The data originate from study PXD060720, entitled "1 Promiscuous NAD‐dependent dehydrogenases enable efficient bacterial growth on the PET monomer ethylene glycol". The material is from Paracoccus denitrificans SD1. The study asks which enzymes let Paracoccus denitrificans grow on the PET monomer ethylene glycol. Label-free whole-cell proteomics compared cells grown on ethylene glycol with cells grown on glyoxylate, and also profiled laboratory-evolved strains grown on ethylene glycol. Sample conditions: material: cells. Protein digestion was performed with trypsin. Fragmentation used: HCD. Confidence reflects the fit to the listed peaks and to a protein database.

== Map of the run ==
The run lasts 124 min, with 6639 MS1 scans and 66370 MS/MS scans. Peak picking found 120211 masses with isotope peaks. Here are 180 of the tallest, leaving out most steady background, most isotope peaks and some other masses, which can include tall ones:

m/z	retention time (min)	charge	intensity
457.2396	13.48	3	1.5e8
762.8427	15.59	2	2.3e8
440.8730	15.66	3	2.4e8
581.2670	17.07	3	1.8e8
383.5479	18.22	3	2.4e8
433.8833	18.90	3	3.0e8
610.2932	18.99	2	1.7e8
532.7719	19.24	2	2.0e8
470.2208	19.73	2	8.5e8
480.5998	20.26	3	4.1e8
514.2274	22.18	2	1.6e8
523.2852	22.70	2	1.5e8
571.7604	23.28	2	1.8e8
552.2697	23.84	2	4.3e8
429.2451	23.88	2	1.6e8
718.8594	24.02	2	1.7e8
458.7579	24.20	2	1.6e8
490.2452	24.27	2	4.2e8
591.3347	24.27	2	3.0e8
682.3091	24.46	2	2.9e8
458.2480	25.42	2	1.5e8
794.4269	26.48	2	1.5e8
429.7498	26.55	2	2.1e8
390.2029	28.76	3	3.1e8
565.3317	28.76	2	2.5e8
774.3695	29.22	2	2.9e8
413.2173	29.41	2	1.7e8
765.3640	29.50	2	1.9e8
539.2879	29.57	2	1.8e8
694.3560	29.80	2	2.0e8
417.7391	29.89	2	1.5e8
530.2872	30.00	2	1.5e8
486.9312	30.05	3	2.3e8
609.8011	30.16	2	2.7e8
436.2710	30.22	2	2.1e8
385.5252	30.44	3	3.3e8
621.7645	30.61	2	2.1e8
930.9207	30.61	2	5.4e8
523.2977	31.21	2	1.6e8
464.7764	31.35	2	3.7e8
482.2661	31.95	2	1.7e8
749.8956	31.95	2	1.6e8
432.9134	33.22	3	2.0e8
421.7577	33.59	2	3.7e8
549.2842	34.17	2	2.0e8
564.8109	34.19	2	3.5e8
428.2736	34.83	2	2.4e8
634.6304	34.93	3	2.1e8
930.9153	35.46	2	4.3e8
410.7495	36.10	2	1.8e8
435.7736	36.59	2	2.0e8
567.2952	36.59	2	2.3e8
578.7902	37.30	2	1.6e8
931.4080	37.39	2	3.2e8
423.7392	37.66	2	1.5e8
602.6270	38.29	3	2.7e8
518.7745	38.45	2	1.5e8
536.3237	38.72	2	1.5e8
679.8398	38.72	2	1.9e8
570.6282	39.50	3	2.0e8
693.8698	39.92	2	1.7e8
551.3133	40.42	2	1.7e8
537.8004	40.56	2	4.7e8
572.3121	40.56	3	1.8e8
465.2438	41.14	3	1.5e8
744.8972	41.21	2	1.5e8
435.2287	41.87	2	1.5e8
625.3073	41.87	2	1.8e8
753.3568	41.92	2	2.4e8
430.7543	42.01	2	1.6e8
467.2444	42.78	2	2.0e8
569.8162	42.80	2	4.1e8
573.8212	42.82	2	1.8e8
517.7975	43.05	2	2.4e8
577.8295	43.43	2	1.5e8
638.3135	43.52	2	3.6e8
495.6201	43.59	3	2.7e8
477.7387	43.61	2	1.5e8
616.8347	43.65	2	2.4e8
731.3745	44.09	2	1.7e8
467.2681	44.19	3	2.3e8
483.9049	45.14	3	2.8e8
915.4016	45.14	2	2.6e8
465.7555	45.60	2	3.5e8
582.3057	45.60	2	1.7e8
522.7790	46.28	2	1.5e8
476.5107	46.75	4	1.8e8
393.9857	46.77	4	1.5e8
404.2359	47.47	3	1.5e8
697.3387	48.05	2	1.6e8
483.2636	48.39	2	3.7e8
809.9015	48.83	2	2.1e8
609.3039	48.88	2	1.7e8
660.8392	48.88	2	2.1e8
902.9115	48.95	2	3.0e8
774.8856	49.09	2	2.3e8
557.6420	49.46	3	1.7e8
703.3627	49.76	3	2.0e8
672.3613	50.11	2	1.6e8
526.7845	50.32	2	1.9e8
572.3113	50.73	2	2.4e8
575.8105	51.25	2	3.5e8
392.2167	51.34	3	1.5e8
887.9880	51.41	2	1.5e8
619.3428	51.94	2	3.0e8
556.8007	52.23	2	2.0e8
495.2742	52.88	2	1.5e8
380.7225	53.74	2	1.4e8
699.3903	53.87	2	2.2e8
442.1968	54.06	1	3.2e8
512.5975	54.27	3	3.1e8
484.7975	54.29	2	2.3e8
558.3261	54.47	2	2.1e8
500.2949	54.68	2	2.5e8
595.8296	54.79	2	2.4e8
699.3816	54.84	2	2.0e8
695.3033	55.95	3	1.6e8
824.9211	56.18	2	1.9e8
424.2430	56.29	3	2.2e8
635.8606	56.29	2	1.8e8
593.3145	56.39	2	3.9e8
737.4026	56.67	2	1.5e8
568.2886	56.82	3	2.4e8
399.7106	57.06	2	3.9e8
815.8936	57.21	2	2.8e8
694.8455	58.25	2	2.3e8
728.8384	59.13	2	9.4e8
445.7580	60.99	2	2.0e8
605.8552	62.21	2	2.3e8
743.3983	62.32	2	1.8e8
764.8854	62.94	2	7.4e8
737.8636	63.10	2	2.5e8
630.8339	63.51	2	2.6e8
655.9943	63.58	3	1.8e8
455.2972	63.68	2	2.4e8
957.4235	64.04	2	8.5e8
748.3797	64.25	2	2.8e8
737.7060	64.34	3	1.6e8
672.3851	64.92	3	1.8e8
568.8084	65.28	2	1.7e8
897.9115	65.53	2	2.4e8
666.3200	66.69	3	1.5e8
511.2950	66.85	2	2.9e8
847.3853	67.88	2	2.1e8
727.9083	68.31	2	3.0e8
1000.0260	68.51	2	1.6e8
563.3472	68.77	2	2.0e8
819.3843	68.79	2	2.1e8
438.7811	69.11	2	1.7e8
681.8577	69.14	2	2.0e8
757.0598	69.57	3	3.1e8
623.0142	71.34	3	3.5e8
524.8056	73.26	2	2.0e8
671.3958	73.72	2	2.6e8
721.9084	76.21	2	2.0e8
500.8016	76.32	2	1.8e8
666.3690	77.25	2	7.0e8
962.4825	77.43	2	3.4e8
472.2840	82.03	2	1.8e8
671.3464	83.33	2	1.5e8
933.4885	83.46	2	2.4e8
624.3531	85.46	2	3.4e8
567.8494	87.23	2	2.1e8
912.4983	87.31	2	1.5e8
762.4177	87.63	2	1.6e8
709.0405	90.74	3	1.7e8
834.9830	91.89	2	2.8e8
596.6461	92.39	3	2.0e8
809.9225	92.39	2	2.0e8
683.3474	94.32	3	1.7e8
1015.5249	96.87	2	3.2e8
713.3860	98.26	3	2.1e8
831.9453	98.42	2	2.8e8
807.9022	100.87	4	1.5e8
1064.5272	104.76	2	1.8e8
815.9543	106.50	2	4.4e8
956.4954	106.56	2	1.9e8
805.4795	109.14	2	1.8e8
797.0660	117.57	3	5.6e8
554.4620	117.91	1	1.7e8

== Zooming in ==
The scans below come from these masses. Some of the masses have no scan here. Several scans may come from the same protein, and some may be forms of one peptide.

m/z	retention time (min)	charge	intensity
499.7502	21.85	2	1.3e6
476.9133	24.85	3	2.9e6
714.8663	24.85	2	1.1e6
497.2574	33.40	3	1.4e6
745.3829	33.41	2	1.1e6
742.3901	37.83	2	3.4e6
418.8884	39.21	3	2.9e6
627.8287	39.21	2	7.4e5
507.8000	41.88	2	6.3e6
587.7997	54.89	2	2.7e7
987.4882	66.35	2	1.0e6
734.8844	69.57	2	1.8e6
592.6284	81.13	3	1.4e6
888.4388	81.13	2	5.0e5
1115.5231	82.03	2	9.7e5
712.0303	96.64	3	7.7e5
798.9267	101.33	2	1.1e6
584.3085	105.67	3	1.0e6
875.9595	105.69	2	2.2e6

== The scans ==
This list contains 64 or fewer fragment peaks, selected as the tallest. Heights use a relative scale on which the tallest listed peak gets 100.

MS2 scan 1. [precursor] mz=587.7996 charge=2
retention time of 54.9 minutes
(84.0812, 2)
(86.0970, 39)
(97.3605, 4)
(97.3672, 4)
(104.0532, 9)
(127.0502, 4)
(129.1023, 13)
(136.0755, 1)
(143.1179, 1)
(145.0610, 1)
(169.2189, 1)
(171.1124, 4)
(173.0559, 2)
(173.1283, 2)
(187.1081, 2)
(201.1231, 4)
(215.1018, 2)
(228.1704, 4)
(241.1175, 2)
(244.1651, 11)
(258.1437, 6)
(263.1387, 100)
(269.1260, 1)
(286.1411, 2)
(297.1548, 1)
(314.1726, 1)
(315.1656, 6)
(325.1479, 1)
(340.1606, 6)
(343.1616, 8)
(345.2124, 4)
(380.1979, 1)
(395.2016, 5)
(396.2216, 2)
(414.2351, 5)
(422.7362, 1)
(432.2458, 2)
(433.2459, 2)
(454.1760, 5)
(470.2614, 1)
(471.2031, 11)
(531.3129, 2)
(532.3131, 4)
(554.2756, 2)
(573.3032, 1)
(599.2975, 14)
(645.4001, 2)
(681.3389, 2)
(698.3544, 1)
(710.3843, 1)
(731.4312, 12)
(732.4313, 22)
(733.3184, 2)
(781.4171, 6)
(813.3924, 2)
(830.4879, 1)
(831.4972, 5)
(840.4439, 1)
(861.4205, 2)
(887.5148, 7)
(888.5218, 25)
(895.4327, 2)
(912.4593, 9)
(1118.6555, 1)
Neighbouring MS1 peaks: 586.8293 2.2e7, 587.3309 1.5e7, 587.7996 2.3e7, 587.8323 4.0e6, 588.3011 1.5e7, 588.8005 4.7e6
Leading candidate: no peptide assigned

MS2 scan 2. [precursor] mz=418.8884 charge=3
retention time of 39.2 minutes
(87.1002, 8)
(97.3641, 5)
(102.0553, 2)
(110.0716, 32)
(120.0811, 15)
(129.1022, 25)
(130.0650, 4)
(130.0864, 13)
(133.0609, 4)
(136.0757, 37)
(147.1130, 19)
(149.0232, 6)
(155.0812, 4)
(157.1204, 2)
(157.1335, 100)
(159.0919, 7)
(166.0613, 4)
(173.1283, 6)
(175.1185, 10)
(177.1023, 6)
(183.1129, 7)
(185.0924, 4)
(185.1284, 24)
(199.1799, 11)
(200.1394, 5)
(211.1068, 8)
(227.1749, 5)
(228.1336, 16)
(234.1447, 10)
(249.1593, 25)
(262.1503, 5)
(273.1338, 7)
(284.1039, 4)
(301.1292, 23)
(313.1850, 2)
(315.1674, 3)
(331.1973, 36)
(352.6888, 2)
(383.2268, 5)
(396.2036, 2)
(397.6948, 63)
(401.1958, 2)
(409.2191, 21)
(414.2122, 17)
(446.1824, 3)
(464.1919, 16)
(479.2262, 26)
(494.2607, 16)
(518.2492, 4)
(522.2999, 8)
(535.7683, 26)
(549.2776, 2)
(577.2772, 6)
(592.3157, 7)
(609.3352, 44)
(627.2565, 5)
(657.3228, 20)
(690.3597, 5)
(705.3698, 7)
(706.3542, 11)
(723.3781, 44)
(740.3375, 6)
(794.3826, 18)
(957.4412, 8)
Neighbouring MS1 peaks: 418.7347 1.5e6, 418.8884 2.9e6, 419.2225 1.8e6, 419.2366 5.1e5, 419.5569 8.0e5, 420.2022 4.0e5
Leading candidate: ALLYHYYPSK (confidence 99%)
Source protein: Transcriptional regulator, TetR family (Pden_4802, A1BBG9)
Fragment assignments:
147.11  y1+
234.14  y2+
331.20  y3+
494.26  y4+
657.32  y5+
794.38  y6+
397.69  y6++
957.44  y7+
479.23  y7++
535.77  y8++
592.32  y9++
185.13  b2+
129.10  y1-H2O+
130.09  y1-NH3+
313.19  y3-H2O+
157.13  a2+
185.09  PS internal
199.18  LL-CO internal
227.17  LL internal
273.13  YH-CO internal
301.13  YH internal
414.21  LYH internal
464.19  YHY internal
577.28  LYHY internal
627.26  YHYY internal
110.07  H immonium
136.08  Y immonium

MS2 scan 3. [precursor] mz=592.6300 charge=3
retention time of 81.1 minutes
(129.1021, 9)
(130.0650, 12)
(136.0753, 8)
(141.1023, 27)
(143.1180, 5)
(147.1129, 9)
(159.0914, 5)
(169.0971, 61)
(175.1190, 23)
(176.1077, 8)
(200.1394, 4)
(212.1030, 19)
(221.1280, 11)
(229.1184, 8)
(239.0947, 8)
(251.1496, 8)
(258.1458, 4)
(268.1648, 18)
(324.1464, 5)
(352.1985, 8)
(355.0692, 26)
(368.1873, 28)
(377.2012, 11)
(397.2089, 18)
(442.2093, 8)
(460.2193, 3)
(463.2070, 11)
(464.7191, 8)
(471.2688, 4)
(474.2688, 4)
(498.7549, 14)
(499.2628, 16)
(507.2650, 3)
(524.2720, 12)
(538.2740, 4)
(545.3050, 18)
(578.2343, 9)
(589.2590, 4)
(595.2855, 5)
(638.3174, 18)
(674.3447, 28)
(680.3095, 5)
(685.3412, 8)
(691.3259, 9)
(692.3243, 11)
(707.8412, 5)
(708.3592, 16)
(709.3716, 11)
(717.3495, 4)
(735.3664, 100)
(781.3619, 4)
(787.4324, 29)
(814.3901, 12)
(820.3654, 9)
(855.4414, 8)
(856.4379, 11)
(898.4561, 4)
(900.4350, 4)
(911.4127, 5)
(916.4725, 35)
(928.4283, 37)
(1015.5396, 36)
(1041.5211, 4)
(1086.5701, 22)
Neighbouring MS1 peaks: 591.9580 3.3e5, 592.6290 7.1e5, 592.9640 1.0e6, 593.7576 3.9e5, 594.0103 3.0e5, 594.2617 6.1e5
Leading candidate: FTLHWENLPNFTEK (confidence 99%)
Source protein: Transcriptional regulator, AraC family with amidase-like domain (Pden_1687, A1B2P0)
Fragment assignments:
147.11  y1+
377.20  y3+
524.27  y4+
638.32  y5+
735.37  y6+
368.19  y6++
707.84  y11++
499.26  b4+
685.34  b5+
814.39  b6+
928.43  b7+
464.72  b7++
1041.52  b8+
129.10  y1-H2O+
258.15  y2-H2O+
717.35  y6-H2O+
911.41  b7-NH3+
221.13  a2+
471.27  a4+
900.44  a7+
352.20  TLH internal
460.22  PNFT internal
538.27  TLHW internal
589.26  PNFTE internal
159.09  W immonium

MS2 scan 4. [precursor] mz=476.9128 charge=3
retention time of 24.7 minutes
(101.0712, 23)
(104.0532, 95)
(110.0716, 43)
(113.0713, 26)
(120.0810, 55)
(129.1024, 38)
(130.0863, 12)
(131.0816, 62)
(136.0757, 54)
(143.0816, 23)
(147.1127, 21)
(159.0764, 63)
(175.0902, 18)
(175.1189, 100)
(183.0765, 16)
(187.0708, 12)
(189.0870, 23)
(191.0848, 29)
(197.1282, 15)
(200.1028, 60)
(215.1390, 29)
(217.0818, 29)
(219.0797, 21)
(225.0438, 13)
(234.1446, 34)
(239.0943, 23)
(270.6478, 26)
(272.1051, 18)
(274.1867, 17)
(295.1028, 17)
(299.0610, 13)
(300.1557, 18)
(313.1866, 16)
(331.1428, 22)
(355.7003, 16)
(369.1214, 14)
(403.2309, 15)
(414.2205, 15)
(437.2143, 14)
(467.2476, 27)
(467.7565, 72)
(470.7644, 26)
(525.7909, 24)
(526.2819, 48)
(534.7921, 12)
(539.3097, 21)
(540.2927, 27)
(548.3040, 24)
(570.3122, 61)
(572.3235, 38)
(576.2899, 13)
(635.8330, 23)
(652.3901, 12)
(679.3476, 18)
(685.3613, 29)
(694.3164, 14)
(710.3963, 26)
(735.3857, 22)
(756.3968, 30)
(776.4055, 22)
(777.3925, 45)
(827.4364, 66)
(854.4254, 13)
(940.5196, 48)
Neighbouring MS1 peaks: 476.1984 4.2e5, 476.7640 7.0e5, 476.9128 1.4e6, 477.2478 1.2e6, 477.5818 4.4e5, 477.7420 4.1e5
Leading candidate: ASMAQIAAHSQVSK (confidence 99%)
Source protein: Transcriptional regulator, TetR family (Pden_4802, A1BBG9)
Fragment assignments:
147.11  y1+
234.14  y2+
548.30  y5+
685.36  y6+
756.40  y7+
827.44  y8+
414.22  y8++
940.52  y9+
470.76  y9++
534.79  y10++
570.31  y11++
635.83  y12++
679.35  y13++
159.08  b2+
129.10  y1-H2O+
130.09  y1-NH3+
525.79  y10-H2O++
526.28  y10-NH3++
272.11  b3-H2O+
131.08  a2+
143.08  AA internal
191.08  SM-CO internal
200.10  AQ internal
219.08  SM internal
313.19  AQI internal
331.14  MAQ internal
101.07  Q immonium
104.05  M immonium
110.07  H immonium

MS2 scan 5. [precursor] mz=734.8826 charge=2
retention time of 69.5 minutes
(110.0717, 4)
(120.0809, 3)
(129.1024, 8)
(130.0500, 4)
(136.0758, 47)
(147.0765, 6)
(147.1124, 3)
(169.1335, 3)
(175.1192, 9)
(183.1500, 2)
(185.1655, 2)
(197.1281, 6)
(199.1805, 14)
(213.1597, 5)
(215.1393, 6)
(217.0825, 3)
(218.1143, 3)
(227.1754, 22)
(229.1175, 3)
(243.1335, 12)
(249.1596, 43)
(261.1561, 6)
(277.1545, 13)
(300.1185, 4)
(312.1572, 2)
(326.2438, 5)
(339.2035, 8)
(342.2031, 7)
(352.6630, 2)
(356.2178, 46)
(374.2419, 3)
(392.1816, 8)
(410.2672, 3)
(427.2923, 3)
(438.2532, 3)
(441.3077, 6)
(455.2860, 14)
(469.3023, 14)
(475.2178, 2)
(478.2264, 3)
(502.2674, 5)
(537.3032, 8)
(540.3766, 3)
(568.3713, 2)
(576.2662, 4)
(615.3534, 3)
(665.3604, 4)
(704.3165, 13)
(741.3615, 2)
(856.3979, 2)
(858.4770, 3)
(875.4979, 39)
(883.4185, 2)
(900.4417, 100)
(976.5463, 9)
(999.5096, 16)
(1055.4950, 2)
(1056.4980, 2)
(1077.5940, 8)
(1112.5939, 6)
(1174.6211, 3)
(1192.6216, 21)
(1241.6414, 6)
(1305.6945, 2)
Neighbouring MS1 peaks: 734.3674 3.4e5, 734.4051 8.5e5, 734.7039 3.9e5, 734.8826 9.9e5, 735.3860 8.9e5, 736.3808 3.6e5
Leading candidate: YLDTTPLQYLNK (confidence 90%)
Source protein: Transcriptional regulator, AraC family with amidase-like domain (Pden_1687, A1B2P0)
Fragment assignments:
147.11  y1+
261.16  y2+
374.24  y3+
537.30  y4+
665.36  y5+
875.50  y7+
438.25  y7++
976.55  y8+
1077.59  y9+
1192.62  y10+
1305.69  y11+
277.15  b2+
392.18  b3+
129.10  y1-H2O+
858.48  y7-NH3+
1174.62  y10-H2O+
475.22  b4-H2O+
576.27  b5-H2O+
249.16  a2+
339.20  PLQ internal
502.27  PLQY internal
615.35  PLQYL internal
136.08  Y immonium

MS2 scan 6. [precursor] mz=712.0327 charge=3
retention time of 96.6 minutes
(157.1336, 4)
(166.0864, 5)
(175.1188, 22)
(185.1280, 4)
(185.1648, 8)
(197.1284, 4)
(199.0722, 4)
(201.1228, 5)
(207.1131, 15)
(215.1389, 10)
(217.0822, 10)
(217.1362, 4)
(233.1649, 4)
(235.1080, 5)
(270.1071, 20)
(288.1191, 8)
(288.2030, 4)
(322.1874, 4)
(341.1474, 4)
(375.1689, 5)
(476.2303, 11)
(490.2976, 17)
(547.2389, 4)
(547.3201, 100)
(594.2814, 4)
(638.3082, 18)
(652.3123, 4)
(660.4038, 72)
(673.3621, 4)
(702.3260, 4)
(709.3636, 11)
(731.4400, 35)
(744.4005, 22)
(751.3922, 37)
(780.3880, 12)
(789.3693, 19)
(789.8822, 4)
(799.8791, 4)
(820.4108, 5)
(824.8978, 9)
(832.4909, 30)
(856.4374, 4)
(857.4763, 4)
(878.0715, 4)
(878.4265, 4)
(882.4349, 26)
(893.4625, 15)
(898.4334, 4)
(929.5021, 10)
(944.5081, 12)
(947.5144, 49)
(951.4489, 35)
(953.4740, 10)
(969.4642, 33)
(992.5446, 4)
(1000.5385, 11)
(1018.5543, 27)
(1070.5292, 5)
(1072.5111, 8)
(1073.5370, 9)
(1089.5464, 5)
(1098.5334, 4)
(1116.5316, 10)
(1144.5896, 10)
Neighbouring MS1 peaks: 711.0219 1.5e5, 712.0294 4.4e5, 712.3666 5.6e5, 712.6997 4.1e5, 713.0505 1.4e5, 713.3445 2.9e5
Leading candidate: GVVHGGMLMSFADTALGTTIR (confidence 99%)
Source protein: Thioesterase superfamily protein (Pden_3220, A1B707)
Fragment assignments:
175.12  y1+
288.20  y2+
490.30  y4+
547.32  y5+
660.40  y6+
731.44  y7+
832.49  y8+
947.51  y9+
1018.55  y10+
638.31  b7+
751.39  b8+
882.43  b9+
969.46  b10+
1116.53  b11+
702.33  b14++
929.50  y9-H2O+
1000.54  y10-H2O+
951.45  b10-H2O+
476.23  b10-H2O++
157.13  AL-CO internal
185.13  AL internal
197.13  TI-H2O internal
199.07  DT-H2O internal
207.11  SF-CO internal
215.14  TI internal
217.08  DT internal
235.11  SF internal
270.11  ADT-H2O internal
288.12  ADT internal

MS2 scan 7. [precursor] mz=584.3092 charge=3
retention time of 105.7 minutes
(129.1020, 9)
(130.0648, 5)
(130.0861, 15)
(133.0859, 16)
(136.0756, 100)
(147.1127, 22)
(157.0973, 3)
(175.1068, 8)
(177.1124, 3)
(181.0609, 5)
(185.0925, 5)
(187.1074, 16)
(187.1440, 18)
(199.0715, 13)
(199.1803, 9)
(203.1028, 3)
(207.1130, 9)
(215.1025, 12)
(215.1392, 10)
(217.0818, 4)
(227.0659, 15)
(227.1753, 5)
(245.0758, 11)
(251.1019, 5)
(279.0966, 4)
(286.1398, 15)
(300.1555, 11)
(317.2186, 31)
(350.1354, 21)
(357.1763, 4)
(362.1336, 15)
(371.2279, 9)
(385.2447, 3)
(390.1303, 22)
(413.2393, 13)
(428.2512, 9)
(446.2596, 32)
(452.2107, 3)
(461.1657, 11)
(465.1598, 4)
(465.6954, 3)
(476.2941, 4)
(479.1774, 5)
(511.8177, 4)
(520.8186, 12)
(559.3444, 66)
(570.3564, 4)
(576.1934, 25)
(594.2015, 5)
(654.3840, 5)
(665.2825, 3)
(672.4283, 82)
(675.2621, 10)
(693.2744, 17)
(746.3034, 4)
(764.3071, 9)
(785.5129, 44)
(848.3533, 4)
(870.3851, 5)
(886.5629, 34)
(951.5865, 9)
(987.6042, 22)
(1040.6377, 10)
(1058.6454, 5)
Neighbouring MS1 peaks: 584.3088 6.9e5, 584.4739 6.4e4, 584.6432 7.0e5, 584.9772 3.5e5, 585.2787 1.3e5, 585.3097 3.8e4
Leading candidate: EDYADVATTLILEGIK (confidence 99%)
Source protein: Transcriptional regulator, TetR family (Pden_4802, A1BBG9)
Fragment assignments:
147.11  y1+
317.22  y3+
446.26  y4+
559.34  y5+
672.43  y6+
785.51  y7+
886.56  y8+
987.60  y9+
1058.65  y10+
245.08  b2+
479.18  b4+
594.20  b5+
693.27  b6+
764.31  b7+
129.10  y1-H2O+
130.09  y1-NH3+
428.25  y4-H2O+
1040.64  y10-H2O+
520.82  y10-H2O++
570.36  y11-H2O++
227.07  b2-H2O+
390.13  b3-H2O+
461.17  b4-H2O+
576.19  b5-H2O+
675.26  b6-H2O+
746.30  b7-H2O+
217.08  a2+
175.11  TT-CO internal
185.09  TT-H2O internal
187.11  DV-CO internal
187.14  TL-CO internal
199.18  LI-CO internal
203.10  TT internal
215.10  DV internal
215.14  TL internal
227.18  LI internal
251.10  DY-CO internal
279.10  DY internal
286.14  ADV internal
300.16  LEG internal
350.14  DYA internal
357.18  ADVA internal
413.24  ILEG internal
465.16  DYAD internal
136.08  Y immonium

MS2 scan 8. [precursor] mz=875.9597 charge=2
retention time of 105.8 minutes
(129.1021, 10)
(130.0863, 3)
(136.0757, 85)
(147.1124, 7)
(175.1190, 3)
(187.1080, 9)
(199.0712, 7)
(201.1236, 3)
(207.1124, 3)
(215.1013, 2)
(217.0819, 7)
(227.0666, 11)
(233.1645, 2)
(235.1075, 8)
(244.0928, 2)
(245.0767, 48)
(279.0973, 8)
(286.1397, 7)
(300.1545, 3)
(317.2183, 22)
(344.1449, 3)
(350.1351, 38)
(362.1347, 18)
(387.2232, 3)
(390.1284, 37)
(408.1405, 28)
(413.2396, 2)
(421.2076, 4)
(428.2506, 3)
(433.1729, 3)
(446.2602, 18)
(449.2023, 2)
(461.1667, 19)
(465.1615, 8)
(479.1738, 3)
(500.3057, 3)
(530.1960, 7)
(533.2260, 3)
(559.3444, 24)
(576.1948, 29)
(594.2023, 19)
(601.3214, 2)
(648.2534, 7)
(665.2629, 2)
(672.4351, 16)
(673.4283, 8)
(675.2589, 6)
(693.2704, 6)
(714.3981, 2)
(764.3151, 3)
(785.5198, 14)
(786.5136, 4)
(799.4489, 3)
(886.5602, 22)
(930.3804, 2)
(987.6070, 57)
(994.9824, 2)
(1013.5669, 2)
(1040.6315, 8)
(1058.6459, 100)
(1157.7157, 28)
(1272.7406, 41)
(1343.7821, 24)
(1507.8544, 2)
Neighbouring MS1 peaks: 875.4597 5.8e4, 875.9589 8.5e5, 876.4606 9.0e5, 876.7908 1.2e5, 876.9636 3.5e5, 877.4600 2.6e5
The same neutral mass as scan 7, in a different charge state and at about the same time. The peaks in common include that scan's y3+, y4+, y5+, y6+, y7+, y8+, y9+ and y10+.
Leading candidate: EDYADVATTLILEGIK (confidence 99%)
Source protein: Transcriptional regulator, TetR family (Pden_4802, A1BBG9)
Fragment assignments:
147.11  y1+
317.22  y3+
446.26  y4+
559.34  y5+
672.44  y6+
785.52  y7+
886.56  y8+
987.61  y9+
1058.65  y10+
1157.72  y11+
1272.74  y12+
1343.78  y13+
245.08  b2+
408.14  b3+
479.17  b4+
594.20  b5+
693.27  b6+
764.32  b7+
129.10  y1-H2O+
130.09  y1-NH3+
428.25  y4-H2O+
1040.63  y10-H2O+
227.07  b2-H2O+
390.13  b3-H2O+
461.17  b4-H2O+
576.19  b5-H2O+
675.26  b6-H2O+
217.08  a2+
187.11  DV-CO internal
207.11  YA-CO internal
215.10  DV internal
235.11  YA internal
279.10  DY internal
286.14  ADV internal
300.15  LEG internal
350.14  DYA internal
387.22  ATTL internal
413.24  ILEG internal
449.20  YADV internal
465.16  DYAD internal
136.08  Y immonium

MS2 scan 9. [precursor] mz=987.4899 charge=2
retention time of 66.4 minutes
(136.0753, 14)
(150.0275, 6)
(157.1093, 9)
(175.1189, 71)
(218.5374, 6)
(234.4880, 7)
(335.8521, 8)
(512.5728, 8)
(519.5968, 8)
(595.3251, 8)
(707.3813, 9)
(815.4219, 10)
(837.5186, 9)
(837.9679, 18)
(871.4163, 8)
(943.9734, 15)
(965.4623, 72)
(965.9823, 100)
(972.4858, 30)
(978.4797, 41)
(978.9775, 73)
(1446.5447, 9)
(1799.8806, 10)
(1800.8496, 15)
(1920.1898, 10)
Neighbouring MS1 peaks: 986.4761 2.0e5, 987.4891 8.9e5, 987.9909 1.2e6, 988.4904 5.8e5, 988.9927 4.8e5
Leading candidate: not identified

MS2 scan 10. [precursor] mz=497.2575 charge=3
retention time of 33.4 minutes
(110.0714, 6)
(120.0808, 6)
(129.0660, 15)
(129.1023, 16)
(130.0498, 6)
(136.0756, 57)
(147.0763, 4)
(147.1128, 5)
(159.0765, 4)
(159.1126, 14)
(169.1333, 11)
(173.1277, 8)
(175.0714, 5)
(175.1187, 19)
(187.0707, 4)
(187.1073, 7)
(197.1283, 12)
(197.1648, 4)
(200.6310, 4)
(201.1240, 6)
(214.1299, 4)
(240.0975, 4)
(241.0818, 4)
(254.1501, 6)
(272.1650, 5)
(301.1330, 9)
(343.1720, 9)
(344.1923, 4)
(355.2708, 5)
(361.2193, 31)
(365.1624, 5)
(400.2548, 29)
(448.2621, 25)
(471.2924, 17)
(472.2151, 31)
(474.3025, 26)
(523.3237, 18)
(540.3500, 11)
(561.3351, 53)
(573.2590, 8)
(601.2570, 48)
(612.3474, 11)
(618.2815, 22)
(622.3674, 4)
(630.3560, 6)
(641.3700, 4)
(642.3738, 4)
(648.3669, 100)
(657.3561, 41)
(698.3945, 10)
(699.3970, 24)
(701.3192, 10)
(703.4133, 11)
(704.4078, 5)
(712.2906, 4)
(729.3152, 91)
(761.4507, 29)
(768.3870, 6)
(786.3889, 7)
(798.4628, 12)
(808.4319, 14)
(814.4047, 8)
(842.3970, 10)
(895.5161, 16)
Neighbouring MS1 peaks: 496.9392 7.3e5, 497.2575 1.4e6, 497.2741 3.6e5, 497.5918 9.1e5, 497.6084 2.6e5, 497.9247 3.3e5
Leading candidate: RGEEEQLSSLSVR (confidence 99%)
Source protein: Transcriptional regulator, AraC family with amidase-like domain (Pden_1687, A1B2P0)
Fragment assignments:
175.12  y1+
361.22  y3+
474.30  y4+
561.34  y5+
648.37  y6+
761.45  y7+
214.13  b2+
343.17  b3+
472.22  b4+
601.26  b5+
301.13  b5++
729.32  b6+
365.16  b6++
842.40  b7+
344.19  y3-NH3+
272.17  y5-H2O++
630.36  y6-H2O+
712.29  b6-NH3+
573.26  a5+
701.32  a6+
814.40  a7+
147.08  SS-CO internal
159.08  GE-CO internal
159.11  SV-CO internal
173.13  LS-CO internal
175.07  SS internal
187.07  GE internal
187.11  SV internal
201.12  LS internal
Probably mixed in: KILANYEGEAPGVK/3 at m/z 496.94, with y1+ 147.11, b3+ 355.27, y4+ 400.25, y5+ 471.29, b5+ 540.35, y7+ 657.36, b6+ 703.41

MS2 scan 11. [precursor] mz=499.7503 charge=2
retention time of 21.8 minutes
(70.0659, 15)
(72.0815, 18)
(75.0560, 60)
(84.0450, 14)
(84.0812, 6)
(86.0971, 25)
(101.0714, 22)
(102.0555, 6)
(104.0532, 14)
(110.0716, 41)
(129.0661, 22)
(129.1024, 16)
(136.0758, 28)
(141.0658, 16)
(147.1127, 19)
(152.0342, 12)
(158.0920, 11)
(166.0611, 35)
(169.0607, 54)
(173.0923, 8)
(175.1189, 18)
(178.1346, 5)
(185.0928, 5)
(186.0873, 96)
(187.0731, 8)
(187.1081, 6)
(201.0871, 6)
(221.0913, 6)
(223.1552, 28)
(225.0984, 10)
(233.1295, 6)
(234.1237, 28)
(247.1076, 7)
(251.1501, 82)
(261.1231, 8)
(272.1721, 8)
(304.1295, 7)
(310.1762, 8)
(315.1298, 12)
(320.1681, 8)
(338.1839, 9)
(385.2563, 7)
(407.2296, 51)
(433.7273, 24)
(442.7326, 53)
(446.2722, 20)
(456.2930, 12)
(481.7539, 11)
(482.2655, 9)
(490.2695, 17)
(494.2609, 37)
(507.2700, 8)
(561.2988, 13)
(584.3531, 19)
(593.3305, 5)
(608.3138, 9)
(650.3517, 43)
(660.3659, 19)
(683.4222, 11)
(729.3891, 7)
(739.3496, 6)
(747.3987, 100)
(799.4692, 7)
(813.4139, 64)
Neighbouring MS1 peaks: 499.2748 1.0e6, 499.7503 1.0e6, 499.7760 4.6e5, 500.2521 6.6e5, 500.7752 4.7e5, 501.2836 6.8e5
Leading candidate: GQYGVSPYK (confidence 99%)
Source protein: Transcriptional regulator, AraC family with amidase-like domain (Pden_1687, A1B2P0)
Fragment assignments:
147.11  y1+
310.18  y2+
407.23  y3+
494.26  y4+
593.33  y5+
650.35  y6+
813.41  y7+
186.09  b2+
129.10  y1-H2O+
169.06  b2-NH3+
158.09  a2+
70.07  P immonium
72.08  V immonium
84.05  Q-NH3 immonium
84.08  K-NH3 immonium
101.07  Q immonium
136.08  Y immonium
Probably mixed in: ADQVQAPIR/2 at m/z 499.28, with y1+ 175.12, b2+ 187.07, b3+ 315.13, y3+ 385.26, y4+ 456.29, y5+ 584.35, y6+ 683.42

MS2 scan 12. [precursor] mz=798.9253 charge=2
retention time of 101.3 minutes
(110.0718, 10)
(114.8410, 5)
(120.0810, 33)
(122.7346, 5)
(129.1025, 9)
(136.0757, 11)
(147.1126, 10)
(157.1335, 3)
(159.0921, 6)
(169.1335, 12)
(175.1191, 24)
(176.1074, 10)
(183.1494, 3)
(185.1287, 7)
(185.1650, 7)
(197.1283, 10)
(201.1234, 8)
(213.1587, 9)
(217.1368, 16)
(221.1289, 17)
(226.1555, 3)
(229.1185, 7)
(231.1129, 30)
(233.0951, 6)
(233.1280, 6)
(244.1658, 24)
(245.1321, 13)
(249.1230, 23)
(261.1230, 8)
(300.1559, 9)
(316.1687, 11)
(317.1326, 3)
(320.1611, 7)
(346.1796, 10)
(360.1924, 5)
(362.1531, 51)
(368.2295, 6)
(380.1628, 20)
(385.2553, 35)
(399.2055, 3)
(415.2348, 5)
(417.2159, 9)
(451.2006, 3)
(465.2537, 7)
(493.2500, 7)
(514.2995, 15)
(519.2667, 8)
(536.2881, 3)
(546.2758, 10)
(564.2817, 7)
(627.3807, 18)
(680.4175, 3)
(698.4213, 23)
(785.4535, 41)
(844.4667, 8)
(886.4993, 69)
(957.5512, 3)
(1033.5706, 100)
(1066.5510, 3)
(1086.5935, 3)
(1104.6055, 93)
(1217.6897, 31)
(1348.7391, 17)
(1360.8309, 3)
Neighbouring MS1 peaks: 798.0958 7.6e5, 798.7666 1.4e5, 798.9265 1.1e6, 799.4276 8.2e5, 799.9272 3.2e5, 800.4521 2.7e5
Leading candidate: FTMLAFTSAIEPLR (confidence 99%)
Source protein: Transcriptional regulator, AraC family with amidase-like domain (Pden_1687, A1B2P0)
Fragment assignments:
175.12  y1+
385.26  y3+
514.30  y4+
627.38  y5+
698.42  y6+
785.45  y7+
886.50  y8+
1033.57  y9+
1104.61  y10+
1217.69  y11+
1348.74  y12+
249.12  b2+
380.16  b3+
493.25  b4+
564.28  b5+
368.23  y3-NH3+
680.42  y6-H2O+
1086.59  y10-H2O+
231.11  b2-H2O+
362.15  b3-H2O+
546.28  b5-H2O+
221.13  a2+
465.25  a4+
536.29  a5+
157.13  LA-CO internal
185.13  LA internal
217.14  ML-CO internal
233.10  TM internal
245.13  ML internal
316.17  MLA internal
320.16  AFT internal
346.18  TML internal
417.22  TMLA internal
120.08  F immonium

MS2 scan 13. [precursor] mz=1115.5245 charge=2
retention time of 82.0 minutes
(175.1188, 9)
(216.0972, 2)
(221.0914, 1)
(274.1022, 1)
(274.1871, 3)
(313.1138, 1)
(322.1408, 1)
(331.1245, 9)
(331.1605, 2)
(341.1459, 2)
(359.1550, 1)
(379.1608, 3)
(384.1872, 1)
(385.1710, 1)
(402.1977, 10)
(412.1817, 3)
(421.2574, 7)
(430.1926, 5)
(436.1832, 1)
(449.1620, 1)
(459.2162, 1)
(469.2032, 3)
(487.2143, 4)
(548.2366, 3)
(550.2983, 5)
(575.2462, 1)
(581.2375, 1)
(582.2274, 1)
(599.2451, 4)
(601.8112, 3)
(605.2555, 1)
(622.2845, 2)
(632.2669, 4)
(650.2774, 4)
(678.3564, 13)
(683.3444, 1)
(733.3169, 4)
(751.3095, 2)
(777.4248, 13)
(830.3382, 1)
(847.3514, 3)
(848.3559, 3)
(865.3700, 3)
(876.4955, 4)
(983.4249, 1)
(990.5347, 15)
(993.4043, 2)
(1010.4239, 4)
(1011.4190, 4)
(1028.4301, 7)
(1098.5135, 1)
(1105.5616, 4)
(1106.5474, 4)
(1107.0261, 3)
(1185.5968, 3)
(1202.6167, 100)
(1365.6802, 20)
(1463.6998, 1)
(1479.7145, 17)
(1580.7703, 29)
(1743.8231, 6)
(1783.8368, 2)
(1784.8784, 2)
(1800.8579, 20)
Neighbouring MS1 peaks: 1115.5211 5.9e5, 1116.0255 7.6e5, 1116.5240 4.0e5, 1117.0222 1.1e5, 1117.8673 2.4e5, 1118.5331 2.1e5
Leading candidate: no reliable match

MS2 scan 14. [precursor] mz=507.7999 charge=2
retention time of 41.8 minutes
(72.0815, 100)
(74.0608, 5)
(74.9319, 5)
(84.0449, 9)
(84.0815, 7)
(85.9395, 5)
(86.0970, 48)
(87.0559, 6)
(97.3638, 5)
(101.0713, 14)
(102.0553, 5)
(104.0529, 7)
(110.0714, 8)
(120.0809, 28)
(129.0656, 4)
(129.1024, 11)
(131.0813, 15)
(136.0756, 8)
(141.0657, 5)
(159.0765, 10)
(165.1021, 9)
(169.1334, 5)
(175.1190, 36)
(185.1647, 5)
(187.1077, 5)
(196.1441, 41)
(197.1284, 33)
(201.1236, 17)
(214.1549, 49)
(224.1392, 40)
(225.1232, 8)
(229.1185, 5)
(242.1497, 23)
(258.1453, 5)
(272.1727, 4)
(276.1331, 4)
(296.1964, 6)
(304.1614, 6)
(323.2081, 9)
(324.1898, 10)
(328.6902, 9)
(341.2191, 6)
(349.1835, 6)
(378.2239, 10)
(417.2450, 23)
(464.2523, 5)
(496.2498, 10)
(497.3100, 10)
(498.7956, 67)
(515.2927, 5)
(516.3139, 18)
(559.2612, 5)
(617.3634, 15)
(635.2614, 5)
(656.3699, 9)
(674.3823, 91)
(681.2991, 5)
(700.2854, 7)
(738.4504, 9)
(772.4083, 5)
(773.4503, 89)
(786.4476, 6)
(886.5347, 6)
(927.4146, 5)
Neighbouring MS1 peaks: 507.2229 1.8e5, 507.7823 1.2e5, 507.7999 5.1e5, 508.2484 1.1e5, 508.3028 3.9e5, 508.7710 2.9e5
Leading candidate: QLVGTVLER (confidence 99%)
Source protein: Transcriptional regulator, TetR family (Pden_4802, A1BBG9)
Fragment assignments:
175.12  y1+
304.16  y2+
417.25  y3+
516.31  y4+
617.36  y5+
674.38  y6+
773.45  y7+
886.53  y8+
242.15  b2+
341.22  b3+
656.37  y6-H2O+
328.69  y6-H2O++
378.22  y7-H2O++
224.14  b2-H2O+
225.12  b2-NH3+
323.21  b3-H2O+
324.19  b3-NH3+
101.07  a1+
214.15  a2+
498.80  prec-H2O++
131.08  GT-CO internal
141.07  GT-H2O internal
159.08  GT internal
201.12  TV internal
258.15  VGT internal
72.08  V immonium
74.06  T immonium
84.04  E-H2O immonium
86.10  L/I immonium
102.06  E immonium

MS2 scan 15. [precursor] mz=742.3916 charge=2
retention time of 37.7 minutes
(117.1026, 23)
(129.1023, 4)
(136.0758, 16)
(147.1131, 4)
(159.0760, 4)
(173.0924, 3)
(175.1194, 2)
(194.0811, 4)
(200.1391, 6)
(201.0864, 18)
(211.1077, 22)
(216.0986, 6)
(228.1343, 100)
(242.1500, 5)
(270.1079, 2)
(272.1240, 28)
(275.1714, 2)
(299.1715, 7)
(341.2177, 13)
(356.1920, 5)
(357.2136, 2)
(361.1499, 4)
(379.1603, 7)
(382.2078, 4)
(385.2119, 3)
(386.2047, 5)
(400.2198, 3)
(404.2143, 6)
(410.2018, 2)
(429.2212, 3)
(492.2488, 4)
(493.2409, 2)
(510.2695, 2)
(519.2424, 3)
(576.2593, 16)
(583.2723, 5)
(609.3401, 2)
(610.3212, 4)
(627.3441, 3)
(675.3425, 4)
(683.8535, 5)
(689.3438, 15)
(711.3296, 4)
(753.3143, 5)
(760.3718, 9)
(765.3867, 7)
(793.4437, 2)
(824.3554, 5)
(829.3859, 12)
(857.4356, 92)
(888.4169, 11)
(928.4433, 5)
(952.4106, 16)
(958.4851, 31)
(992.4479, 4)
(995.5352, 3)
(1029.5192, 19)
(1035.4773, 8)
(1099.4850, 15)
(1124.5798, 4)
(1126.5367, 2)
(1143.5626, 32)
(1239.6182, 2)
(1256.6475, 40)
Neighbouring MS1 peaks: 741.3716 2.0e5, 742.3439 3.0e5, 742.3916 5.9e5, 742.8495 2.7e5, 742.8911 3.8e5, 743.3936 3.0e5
Leading candidate: VQLNATPALGDEQK (confidence 99%)
Source protein: Transcriptional regulator, TetR family (Pden_4802, A1BBG9)
Fragment assignments:
147.11  y1+
275.17  y2+
404.21  y3+
519.24  y4+
576.26  y5+
689.34  y6+
857.44  y8+
429.22  y8++
958.49  y9+
1029.52  y10+
1143.56  y11+
1256.65  y12+
228.13  b2+
341.22  b3+
627.34  b6+
129.10  y1-H2O+
386.20  y3-H2O+
1126.54  y11-NH3+
1239.62  y12-NH3+
683.85  y13-H2O++
211.11  b2-NH3+
609.34  b6-H2O+
610.32  b6-NH3+
200.14  a2+
173.09  AT internal
242.15  QL internal
299.17  LNA internal
356.19  QLN internal
400.22  LNAT internal
583.27  PALGDE internal
Probably mixed in: AEALFGAASNM(+15.99)TER/2 at m/z 742.35, with y1+ 175.12, b2+ 201.09, b3+ 272.12, y6+ 753.31, y7+ 824.36, y9+ 952.41, y10+ 1099.49

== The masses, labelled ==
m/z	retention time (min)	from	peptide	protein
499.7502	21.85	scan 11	GQYGVSPYK	Transcriptional regulator, AraC family with amidase-like domain (A1B2P0)
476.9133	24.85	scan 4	ASMAQIAAHSQVSK	Transcriptional regulator, TetR family (A1BBG9)
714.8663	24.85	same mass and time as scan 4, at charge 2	ASMAQIAAHSQVSK	Transcriptional regulator, TetR family (A1BBG9)
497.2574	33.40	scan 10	RGEEEQLSSLSVR	Transcriptional regulator, AraC family with amidase-like domain (A1B2P0)
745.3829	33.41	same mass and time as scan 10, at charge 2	RGEEEQLSSLSVR	Transcriptional regulator, AraC family with amidase-like domain (A1B2P0)
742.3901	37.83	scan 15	VQLNATPALGDEQK	Transcriptional regulator, TetR family (A1BBG9)
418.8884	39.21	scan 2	ALLYHYYPSK	Transcriptional regulator, TetR family (A1BBG9)
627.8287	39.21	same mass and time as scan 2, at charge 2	ALLYHYYPSK	Transcriptional regulator, TetR family (A1BBG9)
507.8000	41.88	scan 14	QLVGTVLER	Transcriptional regulator, TetR family (A1BBG9)
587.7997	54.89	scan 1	unassigned	-
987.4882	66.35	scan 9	unassigned	-
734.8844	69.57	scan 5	YLDTTPLQYLNK	Transcriptional regulator, AraC family with amidase-like domain (A1B2P0)
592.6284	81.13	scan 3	FTLHWENLPNFTEK	Transcriptional regulator, AraC family with amidase-like domain (A1B2P0)
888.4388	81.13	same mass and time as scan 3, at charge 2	FTLHWENLPNFTEK	Transcriptional regulator, AraC family with amidase-like domain (A1B2P0)
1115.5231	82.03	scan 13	unassigned	-
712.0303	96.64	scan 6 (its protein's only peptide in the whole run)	GVVHGGMLMSFADTALGTTIR	Thioesterase superfamily protein (A1B707) (rests on one peptide)
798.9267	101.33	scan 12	FTMLAFTSAIEPLR	Transcriptional regulator, AraC family with amidase-like domain (A1B2P0)
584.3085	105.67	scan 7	EDYADVATTLILEGIK	Transcriptional regulator, TetR family (A1BBG9)
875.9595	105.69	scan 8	EDYADVATTLILEGIK	Transcriptional regulator, TetR family (A1BBG9)

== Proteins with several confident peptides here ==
- Scans 2, 4, 7, 8, 14 and 15: 5 peptides of Transcriptional regulator, TetR family (Pden_4802, A1BBG9). These scans cover residues 32-55, 90-98, 108-121 and 181-196 of its 199 residues.
- Scans 3, 5, 10, 11 and 12: 5 peptides of Transcriptional regulator, AraC family with amidase-like domain (Pden_1687, A1B2P0). These scans cover residues 40-53, 150-163, 220-232, 278-289 and 327-335 of its 345 residues.